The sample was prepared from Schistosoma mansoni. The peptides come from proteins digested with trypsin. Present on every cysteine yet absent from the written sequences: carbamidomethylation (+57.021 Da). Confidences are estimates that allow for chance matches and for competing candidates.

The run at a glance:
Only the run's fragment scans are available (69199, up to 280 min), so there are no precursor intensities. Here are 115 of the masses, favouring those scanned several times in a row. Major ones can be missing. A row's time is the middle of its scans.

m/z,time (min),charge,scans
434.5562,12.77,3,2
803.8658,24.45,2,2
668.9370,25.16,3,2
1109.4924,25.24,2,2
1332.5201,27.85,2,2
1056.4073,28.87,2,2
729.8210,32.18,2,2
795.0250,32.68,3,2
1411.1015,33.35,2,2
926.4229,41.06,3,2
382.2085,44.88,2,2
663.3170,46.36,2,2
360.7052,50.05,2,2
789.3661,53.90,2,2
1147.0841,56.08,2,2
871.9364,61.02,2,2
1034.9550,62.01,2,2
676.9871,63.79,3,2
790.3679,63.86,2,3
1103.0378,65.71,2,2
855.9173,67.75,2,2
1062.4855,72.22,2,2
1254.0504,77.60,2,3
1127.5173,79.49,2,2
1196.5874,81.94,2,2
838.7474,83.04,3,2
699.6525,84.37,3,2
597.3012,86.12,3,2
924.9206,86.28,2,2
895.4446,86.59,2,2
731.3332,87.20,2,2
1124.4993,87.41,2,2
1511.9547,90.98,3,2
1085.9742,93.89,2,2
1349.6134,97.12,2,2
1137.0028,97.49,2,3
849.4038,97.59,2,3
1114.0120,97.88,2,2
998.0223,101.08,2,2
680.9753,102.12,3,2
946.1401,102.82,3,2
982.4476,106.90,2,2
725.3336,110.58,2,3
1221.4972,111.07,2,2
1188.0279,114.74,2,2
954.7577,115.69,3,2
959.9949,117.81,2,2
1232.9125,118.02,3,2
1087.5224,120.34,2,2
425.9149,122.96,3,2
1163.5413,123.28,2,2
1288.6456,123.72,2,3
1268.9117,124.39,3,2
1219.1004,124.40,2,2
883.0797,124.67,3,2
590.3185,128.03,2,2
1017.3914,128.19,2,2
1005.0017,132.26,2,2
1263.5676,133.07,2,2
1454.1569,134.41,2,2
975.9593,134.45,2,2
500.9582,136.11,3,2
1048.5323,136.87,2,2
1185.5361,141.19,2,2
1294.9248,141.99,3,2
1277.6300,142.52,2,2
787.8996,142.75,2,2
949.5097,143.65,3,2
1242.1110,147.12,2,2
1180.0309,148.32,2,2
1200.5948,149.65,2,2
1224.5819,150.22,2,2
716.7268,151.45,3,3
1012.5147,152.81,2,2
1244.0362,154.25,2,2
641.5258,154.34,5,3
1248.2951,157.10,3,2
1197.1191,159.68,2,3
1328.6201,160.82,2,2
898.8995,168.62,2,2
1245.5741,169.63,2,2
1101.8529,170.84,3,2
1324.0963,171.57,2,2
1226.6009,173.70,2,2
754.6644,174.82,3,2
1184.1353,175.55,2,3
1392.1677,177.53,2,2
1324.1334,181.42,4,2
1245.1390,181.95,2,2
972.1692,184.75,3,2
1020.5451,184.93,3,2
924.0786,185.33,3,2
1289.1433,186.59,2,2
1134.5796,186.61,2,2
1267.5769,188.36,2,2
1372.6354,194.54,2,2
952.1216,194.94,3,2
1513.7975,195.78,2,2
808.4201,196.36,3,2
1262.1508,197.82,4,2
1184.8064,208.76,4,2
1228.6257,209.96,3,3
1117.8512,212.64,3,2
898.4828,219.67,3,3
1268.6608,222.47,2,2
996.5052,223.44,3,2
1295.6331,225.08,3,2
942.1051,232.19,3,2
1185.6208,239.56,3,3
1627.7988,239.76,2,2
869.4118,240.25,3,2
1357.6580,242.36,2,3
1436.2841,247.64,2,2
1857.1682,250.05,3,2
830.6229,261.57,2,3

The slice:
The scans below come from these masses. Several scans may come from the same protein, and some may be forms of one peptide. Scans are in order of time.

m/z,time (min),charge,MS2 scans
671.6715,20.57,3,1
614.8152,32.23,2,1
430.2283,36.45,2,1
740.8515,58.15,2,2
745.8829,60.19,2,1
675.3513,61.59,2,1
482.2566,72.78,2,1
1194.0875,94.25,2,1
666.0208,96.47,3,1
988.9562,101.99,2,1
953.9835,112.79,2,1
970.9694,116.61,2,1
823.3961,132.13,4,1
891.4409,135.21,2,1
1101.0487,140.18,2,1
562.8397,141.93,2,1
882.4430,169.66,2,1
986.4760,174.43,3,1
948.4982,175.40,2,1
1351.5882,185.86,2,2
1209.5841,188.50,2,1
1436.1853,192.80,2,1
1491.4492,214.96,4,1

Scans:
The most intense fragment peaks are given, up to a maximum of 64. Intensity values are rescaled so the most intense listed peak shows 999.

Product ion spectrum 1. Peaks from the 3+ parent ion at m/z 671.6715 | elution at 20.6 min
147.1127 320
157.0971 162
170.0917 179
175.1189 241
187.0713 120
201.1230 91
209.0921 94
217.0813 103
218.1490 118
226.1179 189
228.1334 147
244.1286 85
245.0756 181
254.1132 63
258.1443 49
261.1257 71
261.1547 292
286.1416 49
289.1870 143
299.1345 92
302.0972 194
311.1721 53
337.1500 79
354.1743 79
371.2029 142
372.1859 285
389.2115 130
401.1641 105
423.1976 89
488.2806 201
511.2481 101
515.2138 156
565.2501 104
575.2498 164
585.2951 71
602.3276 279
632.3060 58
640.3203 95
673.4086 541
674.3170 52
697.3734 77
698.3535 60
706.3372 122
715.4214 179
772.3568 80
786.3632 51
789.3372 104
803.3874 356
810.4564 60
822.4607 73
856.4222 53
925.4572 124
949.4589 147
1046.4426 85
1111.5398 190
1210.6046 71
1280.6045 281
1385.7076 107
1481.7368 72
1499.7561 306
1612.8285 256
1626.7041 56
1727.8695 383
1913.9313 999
Suggested sequence: VGEDINSRPNKPTNSDAAK [99%]
Protein: Charged multivesicular body protein 7 (A0A3Q0KED2)
Ions assigned: 1913.93 [y18], 1727.87 [y16], 803.39 [y8], 147.11 [y1], 1499.76 [y14], 1612.83 [y15], 302.10 [int. GED], 157.10 [b2], 289.19 [y3], 706.34 [y7], 218.15 [y2], 1385.71 [y13], 401.16 [b4], 201.12 [y2-NH3], 1481.74 [y14-H2O], 1210.60 [b11], 786.36 [y8-NH3], 286.14 [b3], 258.14 [a3]

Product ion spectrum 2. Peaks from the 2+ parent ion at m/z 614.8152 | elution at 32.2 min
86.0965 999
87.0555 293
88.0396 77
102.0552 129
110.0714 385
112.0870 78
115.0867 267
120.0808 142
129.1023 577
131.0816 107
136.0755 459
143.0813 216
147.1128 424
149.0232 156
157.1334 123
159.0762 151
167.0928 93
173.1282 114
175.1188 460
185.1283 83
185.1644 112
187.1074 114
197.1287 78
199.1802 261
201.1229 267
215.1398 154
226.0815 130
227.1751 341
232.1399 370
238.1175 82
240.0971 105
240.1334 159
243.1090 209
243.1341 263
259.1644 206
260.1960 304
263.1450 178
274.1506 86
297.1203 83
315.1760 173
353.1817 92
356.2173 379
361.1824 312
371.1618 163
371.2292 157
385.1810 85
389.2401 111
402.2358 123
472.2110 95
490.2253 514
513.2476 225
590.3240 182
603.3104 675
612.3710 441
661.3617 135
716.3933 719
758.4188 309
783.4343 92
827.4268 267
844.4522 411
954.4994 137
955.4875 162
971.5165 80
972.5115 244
Suggested sequence: AANQQLIEEGR [99%]
Protein: Leucine-rich repeat flightless-interacting protein 2 (A0A5K4F4D7)
Ions assigned: 86.10 [L/I immonium], 716.39 [y6], 603.31 [y5], 490.23 [y4], 175.12 [y1], 844.45 [y7], 356.22 [int. LIE], 232.14 [y2], 227.18 [int. LI], 361.18 [y3], 87.06 [N immonium], 827.43 [y7-NH3], 115.09 [a2], 243.13 [int. IE], 199.18 [int. LI-CO], 972.51 [y8], 143.08 [b2], 243.11 [int. NQ], 955.49 [y8-NH3], 215.14 [int. IE-CO], 954.50 [y8-H2O], 102.06 [E immonium], 240.10 [b3-NH3], 472.21 [y4-H2O], 385.18 [b4], 112.09 [R-NH3 immonium]

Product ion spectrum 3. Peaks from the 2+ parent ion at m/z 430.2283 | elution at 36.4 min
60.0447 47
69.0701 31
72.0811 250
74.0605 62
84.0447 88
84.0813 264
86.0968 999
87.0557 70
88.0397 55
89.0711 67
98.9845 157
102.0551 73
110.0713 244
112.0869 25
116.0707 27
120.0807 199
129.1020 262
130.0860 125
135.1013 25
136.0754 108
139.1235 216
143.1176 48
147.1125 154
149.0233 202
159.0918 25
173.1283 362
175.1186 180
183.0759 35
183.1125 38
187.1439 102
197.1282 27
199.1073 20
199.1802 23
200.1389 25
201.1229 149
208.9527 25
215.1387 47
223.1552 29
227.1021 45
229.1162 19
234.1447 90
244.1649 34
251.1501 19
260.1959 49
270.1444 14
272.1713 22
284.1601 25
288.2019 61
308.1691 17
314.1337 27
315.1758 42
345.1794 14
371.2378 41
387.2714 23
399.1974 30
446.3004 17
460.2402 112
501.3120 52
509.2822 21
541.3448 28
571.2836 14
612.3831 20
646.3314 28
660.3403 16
Suggested sequence: LDDLVER [35%]
Protein: Putative snare protein ykt6 (G4VBI3), if the peptide is right
Ions assigned: 86.10 [L/I immonium], 72.08 [V immonium], 175.12 [y1], 201.12 [a2], 84.04 [E-H2O immonium], 102.06 [E immonium], 88.04 [D immonium], 112.09 [R-NH3 immonium], 229.12 [b2]

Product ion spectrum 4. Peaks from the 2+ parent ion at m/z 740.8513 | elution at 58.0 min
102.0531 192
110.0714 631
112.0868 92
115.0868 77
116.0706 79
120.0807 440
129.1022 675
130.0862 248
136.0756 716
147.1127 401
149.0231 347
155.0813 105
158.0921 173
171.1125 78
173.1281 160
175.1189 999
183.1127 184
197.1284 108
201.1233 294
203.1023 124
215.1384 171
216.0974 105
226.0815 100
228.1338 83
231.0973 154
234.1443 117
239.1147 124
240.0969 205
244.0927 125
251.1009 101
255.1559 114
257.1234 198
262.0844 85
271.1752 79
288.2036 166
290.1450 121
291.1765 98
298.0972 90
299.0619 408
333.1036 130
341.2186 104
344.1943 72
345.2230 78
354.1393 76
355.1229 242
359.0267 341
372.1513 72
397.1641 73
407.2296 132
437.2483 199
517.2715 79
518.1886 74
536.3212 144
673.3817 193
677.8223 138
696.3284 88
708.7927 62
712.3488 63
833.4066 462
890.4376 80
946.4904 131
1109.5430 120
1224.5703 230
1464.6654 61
Suggested sequence: QQDYICHVYVR [99%]
Protein: Putative snare protein ykt6 (G4VBI3)
Ions assigned: 175.12 [y1], 136.08 [Y immonium], 110.07 [H immonium], 833.41 [y6], 355.12 [b3-NH3], 1224.57 [y9], 240.10 [b2-NH3], 437.25 [y3], 257.12 [b2], 673.38 [y5], 158.09 [y1-NH3], 536.32 [y4], 946.49 [y7], 244.09 [int. QD], 239.11 [b2-H2O], 1109.54 [y8], 216.10 [int. QD-CO], 112.09 [R-NH3 immonium], 298.10 [int. CH], 354.14 [b3-H2O], 518.19 [b4-NH3], 397.16 [int. CHV], 372.15 [b3]

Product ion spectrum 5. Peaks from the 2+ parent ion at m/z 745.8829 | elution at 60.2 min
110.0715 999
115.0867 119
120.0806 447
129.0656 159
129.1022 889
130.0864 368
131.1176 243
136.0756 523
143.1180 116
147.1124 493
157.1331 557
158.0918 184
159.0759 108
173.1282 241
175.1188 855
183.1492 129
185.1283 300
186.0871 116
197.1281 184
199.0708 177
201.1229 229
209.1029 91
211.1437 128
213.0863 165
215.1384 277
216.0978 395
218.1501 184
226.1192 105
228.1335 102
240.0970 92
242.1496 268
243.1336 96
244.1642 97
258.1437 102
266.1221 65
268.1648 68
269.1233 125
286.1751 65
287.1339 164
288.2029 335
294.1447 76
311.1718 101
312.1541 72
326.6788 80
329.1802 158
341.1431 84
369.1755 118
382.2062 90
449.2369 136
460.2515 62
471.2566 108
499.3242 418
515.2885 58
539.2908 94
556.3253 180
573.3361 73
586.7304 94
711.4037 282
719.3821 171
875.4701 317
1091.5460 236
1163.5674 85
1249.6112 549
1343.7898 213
Suggested sequence: LQSASEGVYPNGIR [99%]
Protein: Mitochondrial carnitine/acylcarnitine carrier protein-related (G4VCL1)
Ions assigned: 175.12 [y1], 1249.61 [y12], 136.08 [Y immonium], 288.20 [y2], 875.47 [y8], 242.15 [b2], 1091.55 [y10], 158.09 [y1-NH3], 556.33 [y5], 719.38 [y6], 287.13 [int. QSA], 329.18 [b3], 269.12 [int. PNG], 311.17 [b3-H2O], 539.29 [y5-NH3], 382.21 [b4-H2O], 312.15 [b3-NH3]

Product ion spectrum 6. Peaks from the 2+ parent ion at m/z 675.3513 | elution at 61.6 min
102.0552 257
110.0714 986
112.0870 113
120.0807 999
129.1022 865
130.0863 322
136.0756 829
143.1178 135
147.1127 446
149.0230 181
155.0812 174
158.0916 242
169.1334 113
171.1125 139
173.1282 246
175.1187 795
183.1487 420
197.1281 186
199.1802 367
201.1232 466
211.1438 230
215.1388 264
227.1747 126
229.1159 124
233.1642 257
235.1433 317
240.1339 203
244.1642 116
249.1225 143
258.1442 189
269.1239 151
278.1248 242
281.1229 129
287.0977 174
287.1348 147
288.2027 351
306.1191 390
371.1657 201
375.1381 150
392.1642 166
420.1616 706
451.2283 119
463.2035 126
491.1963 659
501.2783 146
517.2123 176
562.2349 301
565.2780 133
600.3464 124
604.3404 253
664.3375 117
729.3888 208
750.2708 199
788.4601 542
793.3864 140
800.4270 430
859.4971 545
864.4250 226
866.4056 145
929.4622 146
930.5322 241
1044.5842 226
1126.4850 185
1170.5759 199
Suggested sequence: [Gln->pyro-Glu]-QGHNAALAASLASR [90%]
Protein: Rab-related GTP-binding protein (G4VK66)
Ions assigned: 110.07 [H immonium], 175.12 [y1], 420.16 [b4], 491.20 [b5], 859.50 [y9], 788.46 [y8], 306.12 [b3], 562.23 [b6], 604.34 [y6], 278.12 [a3], 158.09 [y1-NH3], 930.53 [y10], 1044.58 [y11], 392.16 [a4], 463.20 [a5], 112.09 [R-NH3 immonium]

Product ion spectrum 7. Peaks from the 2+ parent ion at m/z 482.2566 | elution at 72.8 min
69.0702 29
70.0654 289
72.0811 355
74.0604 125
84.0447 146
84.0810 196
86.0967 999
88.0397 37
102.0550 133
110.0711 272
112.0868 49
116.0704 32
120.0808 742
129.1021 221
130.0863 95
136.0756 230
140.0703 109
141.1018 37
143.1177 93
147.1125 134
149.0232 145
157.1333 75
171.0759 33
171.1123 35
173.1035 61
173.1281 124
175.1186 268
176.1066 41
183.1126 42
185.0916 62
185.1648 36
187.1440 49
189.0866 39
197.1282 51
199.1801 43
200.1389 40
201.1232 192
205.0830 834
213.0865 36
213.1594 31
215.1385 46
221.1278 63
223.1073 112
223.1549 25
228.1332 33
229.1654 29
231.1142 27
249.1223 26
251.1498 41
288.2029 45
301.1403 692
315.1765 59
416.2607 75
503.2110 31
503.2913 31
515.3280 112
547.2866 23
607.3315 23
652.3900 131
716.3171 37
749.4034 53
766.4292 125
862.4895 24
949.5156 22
Suggested sequence: no peptide assigned

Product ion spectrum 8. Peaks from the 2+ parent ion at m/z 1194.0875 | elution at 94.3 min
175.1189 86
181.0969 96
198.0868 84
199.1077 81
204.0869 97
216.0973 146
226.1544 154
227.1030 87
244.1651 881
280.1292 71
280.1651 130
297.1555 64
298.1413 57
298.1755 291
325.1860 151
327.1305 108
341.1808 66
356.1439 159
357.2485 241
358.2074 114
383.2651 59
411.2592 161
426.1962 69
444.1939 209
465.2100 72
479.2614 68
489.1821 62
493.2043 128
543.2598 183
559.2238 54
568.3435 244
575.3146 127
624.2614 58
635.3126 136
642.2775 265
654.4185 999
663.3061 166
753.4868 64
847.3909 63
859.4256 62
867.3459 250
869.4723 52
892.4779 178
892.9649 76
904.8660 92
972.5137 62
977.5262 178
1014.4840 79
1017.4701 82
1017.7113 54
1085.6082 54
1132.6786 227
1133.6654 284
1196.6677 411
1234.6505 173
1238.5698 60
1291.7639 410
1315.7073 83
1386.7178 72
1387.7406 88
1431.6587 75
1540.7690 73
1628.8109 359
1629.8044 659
Suggested sequence: QSVENTSTQTDPM[Oxidation]AQVPTVLPK [90%]
Protein: Protein CASC3 (A0A5K4F2I5)
Ions assigned: 654.42 [y6], 244.17 [y2], 1196.67 [y11], 298.18 [int. VPT], 642.28 [b6-NH3], 357.25 [y3], 543.26 [int. PM[Oxidation]AQV], 411.26 [int. PTVL], 226.15 [y2-H2O], 325.19 [int. QVP], 216.10 [b2], 280.17 [int. VPT-H2O], 198.09 [b2-H2O], 426.20 [b4-H2O], 297.16 [b3-H2O], 753.49 [y7], 298.14 [b3-NH3]

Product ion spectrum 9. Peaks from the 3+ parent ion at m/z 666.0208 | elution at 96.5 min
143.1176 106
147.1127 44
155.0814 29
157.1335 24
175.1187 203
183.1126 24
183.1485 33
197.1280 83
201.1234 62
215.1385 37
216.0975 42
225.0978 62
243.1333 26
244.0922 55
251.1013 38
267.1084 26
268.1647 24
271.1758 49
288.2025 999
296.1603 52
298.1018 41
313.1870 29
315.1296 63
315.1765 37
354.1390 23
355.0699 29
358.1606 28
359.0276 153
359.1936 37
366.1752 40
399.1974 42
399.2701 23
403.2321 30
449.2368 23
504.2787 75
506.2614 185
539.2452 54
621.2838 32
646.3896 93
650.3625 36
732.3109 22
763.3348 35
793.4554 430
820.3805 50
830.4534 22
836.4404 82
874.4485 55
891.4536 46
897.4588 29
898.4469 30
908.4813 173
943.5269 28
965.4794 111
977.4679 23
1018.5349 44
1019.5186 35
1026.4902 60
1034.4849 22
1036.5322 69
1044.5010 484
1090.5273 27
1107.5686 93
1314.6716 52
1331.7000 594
Suggested sequence: TNIAITEDIKHELQQSR [45%]
Protein: Leucine-rich repeat flightless-interacting protein 2 (A0A5K4F4D7), if the peptide is right
Ions assigned: 175.12 [y1], 504.28 [y8-H2O^2+], 216.10 [b2], 897.46 [y7], 449.24 [y7^2+]

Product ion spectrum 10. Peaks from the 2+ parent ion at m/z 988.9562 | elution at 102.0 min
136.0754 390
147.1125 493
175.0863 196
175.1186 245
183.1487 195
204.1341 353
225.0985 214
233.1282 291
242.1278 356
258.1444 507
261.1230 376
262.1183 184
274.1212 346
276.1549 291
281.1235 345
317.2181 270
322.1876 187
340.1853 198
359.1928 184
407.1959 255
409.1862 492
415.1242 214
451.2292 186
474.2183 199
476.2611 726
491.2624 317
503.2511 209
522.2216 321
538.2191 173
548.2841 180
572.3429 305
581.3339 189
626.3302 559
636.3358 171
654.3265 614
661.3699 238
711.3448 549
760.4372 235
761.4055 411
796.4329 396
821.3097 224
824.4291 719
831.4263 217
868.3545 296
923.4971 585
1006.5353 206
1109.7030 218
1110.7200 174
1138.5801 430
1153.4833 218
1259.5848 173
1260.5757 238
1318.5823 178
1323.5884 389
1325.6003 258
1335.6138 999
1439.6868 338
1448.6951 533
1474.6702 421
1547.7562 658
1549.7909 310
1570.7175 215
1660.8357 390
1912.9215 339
Suggested sequence: unassigned

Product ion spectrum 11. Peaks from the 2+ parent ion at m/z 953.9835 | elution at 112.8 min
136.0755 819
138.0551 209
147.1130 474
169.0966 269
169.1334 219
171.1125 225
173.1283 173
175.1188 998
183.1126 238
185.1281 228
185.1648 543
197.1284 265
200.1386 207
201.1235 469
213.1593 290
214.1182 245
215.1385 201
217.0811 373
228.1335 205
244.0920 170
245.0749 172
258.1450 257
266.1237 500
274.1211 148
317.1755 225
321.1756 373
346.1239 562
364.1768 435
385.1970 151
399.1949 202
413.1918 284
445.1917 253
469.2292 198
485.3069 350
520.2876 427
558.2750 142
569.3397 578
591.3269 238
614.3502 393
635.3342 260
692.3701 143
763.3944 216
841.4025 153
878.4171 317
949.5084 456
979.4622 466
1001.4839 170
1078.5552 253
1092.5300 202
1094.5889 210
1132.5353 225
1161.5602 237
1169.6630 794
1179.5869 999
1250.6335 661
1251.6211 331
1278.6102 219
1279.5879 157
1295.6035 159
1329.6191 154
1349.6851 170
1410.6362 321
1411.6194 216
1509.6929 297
Suggested sequence: LVTDEVASLTDQNSLSSK [99%]
Protein: Charged multivesicular body protein 7 (A0A3Q0KED2)
Ions assigned: 1179.59 [y11], 1250.63 [y12], 346.12 [int. TDE], 185.16 [a2], 147.11 [y1], 979.46 [y9], 321.18 [y3], 878.42 [y8], 213.16 [b2], 635.33 [y6], 258.15 [int. VAS], 445.19 [int. VTDE], 1161.56 [y11-H2O], 763.39 [y7], 1349.69 [y13], 558.28 [b5]

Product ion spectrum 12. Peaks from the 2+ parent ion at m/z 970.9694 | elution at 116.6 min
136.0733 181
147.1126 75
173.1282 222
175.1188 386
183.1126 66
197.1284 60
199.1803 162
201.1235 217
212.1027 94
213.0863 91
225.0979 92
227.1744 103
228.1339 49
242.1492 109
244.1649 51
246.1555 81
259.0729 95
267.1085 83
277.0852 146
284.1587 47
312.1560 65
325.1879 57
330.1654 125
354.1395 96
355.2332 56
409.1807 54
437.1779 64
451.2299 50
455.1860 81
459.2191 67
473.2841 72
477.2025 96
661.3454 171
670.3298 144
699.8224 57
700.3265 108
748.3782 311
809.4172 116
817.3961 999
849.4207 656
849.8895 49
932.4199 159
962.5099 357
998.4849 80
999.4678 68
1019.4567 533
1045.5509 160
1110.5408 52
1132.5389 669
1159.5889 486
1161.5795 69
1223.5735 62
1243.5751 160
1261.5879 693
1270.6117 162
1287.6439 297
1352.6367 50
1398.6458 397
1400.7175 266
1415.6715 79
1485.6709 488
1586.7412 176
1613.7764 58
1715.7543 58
Suggested sequence: LLQTSHELSDFGYFQR [90%]
Protein: Putative snare protein ykt6 (G4VBI3)
Ions assigned: 817.40 [y6], 1261.59 [y10], 1132.54 [y9], 1019.46 [y8], 1485.67 [y12], 1398.65 [y11], 175.12 [y1], 173.13 [int. LS-CO], 201.12 [int. LS], 136.07 [Y immonium], 1586.74 [y13], 199.18 [a2], 1243.58 [y10-H2O], 932.42 [y7], 670.33 [y5], 330.17 [int. ELS], 809.42 [b7], 242.15 [int. LQ], 227.17 [b2], 354.14 [int. SHE], 225.10 [int. SH], 267.11 [int. HE], 455.19 [int. TSHE], 183.11 [int. LS-H2O], 312.16 [int. ELS-H2O], 699.82 [y11^2+], 355.23 [b3]

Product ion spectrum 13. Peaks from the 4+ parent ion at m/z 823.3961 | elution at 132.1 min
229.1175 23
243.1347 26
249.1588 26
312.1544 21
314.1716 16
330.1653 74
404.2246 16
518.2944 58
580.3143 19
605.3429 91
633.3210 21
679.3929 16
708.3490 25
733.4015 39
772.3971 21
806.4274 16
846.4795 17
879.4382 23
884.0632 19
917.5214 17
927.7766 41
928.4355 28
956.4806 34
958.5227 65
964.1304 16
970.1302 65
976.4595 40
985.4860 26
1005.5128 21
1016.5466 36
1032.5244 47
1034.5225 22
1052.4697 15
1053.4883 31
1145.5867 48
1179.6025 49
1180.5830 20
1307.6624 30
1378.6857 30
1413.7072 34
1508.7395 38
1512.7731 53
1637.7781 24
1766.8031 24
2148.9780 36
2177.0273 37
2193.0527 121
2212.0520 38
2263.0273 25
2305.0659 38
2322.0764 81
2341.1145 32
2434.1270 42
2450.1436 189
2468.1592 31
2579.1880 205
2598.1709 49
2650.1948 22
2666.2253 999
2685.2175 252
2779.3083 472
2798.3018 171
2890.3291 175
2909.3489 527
Suggested sequence: no peptide assigned

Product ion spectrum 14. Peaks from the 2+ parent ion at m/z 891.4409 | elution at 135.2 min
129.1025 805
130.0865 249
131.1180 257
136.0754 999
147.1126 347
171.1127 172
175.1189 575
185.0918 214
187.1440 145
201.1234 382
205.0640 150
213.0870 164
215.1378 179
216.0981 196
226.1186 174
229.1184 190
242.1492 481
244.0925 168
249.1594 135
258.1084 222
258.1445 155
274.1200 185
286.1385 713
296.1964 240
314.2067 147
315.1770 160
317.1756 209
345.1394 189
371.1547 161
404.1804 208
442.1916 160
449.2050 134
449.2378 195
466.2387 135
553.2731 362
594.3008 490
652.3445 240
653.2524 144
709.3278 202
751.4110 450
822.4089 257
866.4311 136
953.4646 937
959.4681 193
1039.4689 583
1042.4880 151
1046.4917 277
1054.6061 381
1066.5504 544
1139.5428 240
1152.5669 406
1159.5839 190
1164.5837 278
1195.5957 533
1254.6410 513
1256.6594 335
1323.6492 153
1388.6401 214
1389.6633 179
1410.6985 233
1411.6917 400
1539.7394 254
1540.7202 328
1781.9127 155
Suggested sequence: IQESQEISDVVSSFGR selected as M+1 [99%]
Protein: Charged multivesicular body protein 7 (A0A3Q0KED2)
Ions assigned: 953.46 [y9], 175.12 [y1], 1066.55 [y10], 1195.60 [y11], 242.15 [b2], 751.41 [y7], 1411.69 [y13 isotope], 553.27 [y5], 1539.74 [y14], 652.34 [y6], 1410.70 [y13], 345.14 [int. QES], 1323.65 [y12], 866.43 [y8], 466.24 [y4]

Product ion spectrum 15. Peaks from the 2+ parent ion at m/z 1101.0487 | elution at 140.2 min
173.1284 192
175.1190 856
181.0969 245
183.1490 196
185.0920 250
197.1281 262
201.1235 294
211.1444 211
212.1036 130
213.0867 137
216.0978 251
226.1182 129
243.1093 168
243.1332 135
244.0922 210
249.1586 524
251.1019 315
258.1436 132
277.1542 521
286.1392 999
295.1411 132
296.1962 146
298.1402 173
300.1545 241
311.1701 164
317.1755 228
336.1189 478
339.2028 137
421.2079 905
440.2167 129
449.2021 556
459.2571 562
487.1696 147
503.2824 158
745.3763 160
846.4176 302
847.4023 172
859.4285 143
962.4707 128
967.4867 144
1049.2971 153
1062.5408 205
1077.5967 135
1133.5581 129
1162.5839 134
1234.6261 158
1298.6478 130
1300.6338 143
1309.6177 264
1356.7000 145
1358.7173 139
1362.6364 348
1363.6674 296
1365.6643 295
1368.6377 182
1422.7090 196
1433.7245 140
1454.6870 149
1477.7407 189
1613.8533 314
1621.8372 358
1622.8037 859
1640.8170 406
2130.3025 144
Suggested sequence: LGDYIYIETSSLTNQNIEK [90%]
Protein: Rab-related GTP-binding protein (G4VK66)
Ions assigned: 286.14 [b3], 421.21 [a4], 1622.80 [y14-NH3], 449.20 [b4], 336.12 [int. GDY], 1363.67 [y12], 745.38 [y6], 1234.63 [y11], 503.28 [y4], 967.49 [b8], 258.14 [a3], 440.22 [int. YIY]

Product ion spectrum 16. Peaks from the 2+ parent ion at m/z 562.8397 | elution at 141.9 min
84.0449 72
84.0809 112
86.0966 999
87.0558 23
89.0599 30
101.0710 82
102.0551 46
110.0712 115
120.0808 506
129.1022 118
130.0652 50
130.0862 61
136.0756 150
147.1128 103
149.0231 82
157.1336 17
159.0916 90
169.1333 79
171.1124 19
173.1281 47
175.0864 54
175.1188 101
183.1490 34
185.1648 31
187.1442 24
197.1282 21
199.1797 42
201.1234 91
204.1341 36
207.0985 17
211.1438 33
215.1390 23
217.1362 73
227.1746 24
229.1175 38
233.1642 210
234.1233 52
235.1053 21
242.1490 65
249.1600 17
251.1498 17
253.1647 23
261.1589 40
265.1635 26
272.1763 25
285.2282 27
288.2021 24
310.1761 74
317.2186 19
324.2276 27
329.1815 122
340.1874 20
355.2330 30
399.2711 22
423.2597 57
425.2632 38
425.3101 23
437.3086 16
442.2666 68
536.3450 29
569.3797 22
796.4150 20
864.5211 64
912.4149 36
Suggested sequence: LFSLQILYK [99%]
Protein: Putative snare protein ykt6 (G4VBI3)
Ions assigned: 86.10 [L/I immonium], 120.08 [F immonium], 233.16 [a2], 136.08 [Y immonium], 329.18 [int. SLQ], 129.10 [y1-H2O], 84.08 [K-NH3 immonium], 147.11 [y1], 201.12 [int. SL], 101.07 [Q immonium], 310.18 [y2], 84.04 [Q-NH3 immonium], 442.27 [int. SLQI], 242.15 [int. LQ], 864.52 [y7], 130.09 [y1-NH3], 423.26 [y3], 173.13 [int. SL-CO], 199.18 [int. IL-CO], 261.16 [b2], 355.23 [int. LQI], 536.35 [y4], 227.17 [int. IL]

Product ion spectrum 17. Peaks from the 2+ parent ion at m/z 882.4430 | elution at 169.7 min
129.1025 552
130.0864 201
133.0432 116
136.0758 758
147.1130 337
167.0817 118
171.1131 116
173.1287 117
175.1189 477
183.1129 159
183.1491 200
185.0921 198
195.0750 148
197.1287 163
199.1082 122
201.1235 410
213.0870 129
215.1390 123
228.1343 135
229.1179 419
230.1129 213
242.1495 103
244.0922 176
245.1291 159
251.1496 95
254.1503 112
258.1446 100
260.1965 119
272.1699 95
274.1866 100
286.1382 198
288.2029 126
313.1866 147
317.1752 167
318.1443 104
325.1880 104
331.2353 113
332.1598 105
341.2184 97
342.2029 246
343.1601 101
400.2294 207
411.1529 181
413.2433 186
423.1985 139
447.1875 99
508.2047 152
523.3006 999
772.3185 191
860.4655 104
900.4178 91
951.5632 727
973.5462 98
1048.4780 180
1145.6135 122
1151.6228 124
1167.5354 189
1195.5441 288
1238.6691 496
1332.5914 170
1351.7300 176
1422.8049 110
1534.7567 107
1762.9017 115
Suggested sequence: TQPSFDDLESELAALK [90%]
Protein: Charged multivesicular body protein 7 (A0A3Q0KED2)
Ions assigned: 129.10 [y1-H2O], 147.11 [y1], 230.11 [b2], 130.09 [y1-NH3], 213.09 [b2-NH3], 260.20 [y2], 331.24 [y3], 1534.76 [y14], 860.47 [y8], 973.55 [y9]

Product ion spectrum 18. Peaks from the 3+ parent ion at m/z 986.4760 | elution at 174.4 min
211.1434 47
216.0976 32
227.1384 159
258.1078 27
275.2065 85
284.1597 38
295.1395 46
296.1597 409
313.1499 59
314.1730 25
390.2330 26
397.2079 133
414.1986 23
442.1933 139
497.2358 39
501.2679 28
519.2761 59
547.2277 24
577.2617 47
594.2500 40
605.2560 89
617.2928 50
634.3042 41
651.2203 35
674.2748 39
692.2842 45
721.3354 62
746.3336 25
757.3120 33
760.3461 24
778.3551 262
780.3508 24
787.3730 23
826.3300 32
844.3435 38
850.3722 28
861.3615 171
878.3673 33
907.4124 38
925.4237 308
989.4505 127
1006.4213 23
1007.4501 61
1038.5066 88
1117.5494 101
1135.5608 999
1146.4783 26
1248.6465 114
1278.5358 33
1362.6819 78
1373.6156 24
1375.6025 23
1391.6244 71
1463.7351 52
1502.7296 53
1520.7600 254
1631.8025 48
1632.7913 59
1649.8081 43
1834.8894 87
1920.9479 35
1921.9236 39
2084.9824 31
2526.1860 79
Suggested sequence: no confident match

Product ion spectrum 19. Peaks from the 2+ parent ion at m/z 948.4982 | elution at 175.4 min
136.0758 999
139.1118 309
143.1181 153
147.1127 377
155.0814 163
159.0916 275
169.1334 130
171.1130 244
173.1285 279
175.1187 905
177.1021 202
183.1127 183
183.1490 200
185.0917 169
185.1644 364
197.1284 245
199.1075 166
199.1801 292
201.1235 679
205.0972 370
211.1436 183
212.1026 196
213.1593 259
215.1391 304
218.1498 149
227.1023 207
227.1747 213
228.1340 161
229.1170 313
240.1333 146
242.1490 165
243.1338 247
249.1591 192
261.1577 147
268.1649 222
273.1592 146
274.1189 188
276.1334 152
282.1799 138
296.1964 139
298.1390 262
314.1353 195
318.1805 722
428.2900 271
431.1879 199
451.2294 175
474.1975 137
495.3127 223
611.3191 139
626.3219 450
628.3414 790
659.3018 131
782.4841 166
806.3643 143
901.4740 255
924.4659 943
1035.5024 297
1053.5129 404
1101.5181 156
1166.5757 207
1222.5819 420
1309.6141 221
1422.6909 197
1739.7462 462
Suggested sequence: GFLVAELIEPESSYITK [90%]
Protein: Protein CASC3 (A0A5K4F2I5)
Ions assigned: 136.08 [Y immonium], 924.47 [y8], 318.18 [b3], 1053.51 [y9], 147.11 [y1], 205.10 [b2], 1035.50 [y9-H2O], 177.10 [a2], 314.14 [int. PES]

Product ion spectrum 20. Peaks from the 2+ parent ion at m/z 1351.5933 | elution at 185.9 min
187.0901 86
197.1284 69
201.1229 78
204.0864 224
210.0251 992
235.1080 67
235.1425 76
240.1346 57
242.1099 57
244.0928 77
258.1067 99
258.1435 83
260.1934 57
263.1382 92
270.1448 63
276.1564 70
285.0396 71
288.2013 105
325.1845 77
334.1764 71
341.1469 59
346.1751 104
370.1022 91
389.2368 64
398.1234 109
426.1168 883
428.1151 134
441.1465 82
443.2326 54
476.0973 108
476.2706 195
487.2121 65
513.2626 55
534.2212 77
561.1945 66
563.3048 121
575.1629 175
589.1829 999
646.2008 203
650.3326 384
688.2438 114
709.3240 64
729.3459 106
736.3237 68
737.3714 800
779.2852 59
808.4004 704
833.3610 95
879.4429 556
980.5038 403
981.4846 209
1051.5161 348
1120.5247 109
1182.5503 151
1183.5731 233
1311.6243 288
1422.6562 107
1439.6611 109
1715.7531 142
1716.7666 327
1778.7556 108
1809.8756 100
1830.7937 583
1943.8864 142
Suggested sequence: no peptide assigned

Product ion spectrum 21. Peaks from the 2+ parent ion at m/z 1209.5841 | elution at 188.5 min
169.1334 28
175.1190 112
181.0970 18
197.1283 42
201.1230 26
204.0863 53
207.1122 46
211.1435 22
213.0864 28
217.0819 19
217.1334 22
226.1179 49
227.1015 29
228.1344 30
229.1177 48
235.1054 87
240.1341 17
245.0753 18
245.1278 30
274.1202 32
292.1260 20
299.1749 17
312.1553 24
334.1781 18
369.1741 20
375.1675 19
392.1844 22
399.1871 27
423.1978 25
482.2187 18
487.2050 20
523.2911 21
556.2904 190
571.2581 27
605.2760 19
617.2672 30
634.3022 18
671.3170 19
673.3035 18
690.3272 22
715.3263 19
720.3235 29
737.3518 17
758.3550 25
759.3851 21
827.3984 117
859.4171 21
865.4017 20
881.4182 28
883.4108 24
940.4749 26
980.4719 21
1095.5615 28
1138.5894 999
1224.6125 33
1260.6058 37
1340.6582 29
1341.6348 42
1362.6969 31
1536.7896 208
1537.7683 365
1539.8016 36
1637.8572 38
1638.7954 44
Suggested sequence: SFVEGNFTPVSDPTIGVDFFSR [90%]
Protein: Rab-related GTP-binding protein (G4VK66)
Ions assigned: 1138.59 [y10], 1536.79 [y14], 556.29 [y4], 827.40 [y7], 175.12 [y1], 235.11 [b2], 229.12 [int. VE], 207.11 [a2], 197.13 [int. PV], 245.13 [y2-NH3], 617.27 [b6-NH3], 1340.66 [y12], 213.09 [int. DP], 169.13 [int. PV-CO], 399.19 [int. PVSD], 201.12 [int. VE-CO], 940.47 [y8], 671.32 [y5], 334.18 [b3]

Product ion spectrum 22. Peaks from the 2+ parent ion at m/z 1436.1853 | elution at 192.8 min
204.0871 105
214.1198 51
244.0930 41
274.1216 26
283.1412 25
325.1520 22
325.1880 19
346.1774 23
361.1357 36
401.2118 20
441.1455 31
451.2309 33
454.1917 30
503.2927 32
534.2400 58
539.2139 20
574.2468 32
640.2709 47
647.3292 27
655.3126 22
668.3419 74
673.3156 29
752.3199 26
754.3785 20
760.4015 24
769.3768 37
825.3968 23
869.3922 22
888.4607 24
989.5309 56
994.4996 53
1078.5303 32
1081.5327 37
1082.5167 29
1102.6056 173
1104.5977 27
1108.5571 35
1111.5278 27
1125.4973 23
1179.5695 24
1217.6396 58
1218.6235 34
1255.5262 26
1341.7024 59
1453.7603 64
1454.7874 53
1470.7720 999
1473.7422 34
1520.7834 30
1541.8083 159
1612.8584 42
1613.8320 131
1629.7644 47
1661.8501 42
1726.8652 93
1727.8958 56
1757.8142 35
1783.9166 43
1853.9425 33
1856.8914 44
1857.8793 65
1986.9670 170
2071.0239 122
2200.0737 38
Suggested sequence: no reliable match

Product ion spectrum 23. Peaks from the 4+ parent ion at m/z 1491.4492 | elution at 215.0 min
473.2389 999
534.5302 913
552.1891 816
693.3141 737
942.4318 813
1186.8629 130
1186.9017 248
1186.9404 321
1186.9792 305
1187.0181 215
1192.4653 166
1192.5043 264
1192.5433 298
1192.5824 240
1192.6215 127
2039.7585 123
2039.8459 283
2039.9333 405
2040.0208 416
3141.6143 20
Suggested sequence: none found

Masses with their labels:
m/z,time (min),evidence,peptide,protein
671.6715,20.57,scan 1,VGEDINSRPNKPTNSDAAK,Charged multivesicular body protein 7 (A0A3Q0KED2)
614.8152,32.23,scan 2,AANQQLIEEGR,Leucine-rich repeat flightless-interacting protein 2 (A0A5K4F4D7)
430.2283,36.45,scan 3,LDDLVER (only a guess),"Putative snare protein ykt6 (G4VBI3), if the peptide is right"
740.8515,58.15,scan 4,QQDYICHVYVR,Putative snare protein ykt6 (G4VBI3)
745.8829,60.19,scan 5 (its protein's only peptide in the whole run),LQSASEGVYPNGIR,Mitochondrial carnitine/acylcarnitine carrier protein-related (G4VCL1) (rests on one peptide)
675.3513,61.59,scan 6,[Gln->pyro-Glu]-QGHNAALAASLASR,Rab-related GTP-binding protein (G4VK66)
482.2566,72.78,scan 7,not assigned,-
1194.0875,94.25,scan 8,QSVENTSTQTDPM[Oxidation]AQVPTVLPK,Protein CASC3 (A0A5K4F2I5)
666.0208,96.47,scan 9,TNIAITEDIKHELQQSR (only a guess),"Leucine-rich repeat flightless-interacting protein 2 (A0A5K4F4D7), if the peptide is right"
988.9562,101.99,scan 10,not assigned,-
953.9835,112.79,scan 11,LVTDEVASLTDQNSLSSK,Charged multivesicular body protein 7 (A0A3Q0KED2)
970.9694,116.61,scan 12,LLQTSHELSDFGYFQR,Putative snare protein ykt6 (G4VBI3)
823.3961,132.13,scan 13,not assigned,-
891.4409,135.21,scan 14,IQESQEISDVVSSFGR selected as M+1,Charged multivesicular body protein 7 (A0A3Q0KED2)
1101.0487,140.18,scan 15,LGDYIYIETSSLTNQNIEK,Rab-related GTP-binding protein (G4VK66)
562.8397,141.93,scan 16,LFSLQILYK,Putative snare protein ykt6 (G4VBI3)
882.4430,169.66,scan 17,TQPSFDDLESELAALK,Charged multivesicular body protein 7 (A0A3Q0KED2)
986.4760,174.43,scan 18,not assigned,-
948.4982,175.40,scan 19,GFLVAELIEPESSYITK,Protein CASC3 (A0A5K4F2I5)
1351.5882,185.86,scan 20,not assigned,-
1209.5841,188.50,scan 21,SFVEGNFTPVSDPTIGVDFFSR,Rab-related GTP-binding protein (G4VK66)
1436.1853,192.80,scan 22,not assigned,-
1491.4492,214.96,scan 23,not assigned,-

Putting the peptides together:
- Scans 1, 11, 14 and 17: 4 peptides of Charged multivesicular body protein 7 (A0A3Q0KED2). These scans cover residues 234-252, 376-391 and 422-455 of its 463 residues.
- Scans 4, 12 and 16: 3 peptides of Putative snare protein ykt6 (G4VBI3). These scans cover residues 3-11, 18-33 and 61-71 of its 198 residues. Scan 3 may belong here too.
- Scans 6, 15 and 21: 3 peptides of Rab-related GTP-binding protein (G4VK66). These scans cover residues 27-48, 145-163 and 195-208 of its 224 residues.
- Scans 8 and 19: 2 peptides of Protein CASC3 (A0A5K4F2I5). These scans cover residues 29-50 and 3075-3091 of its 3112 residues.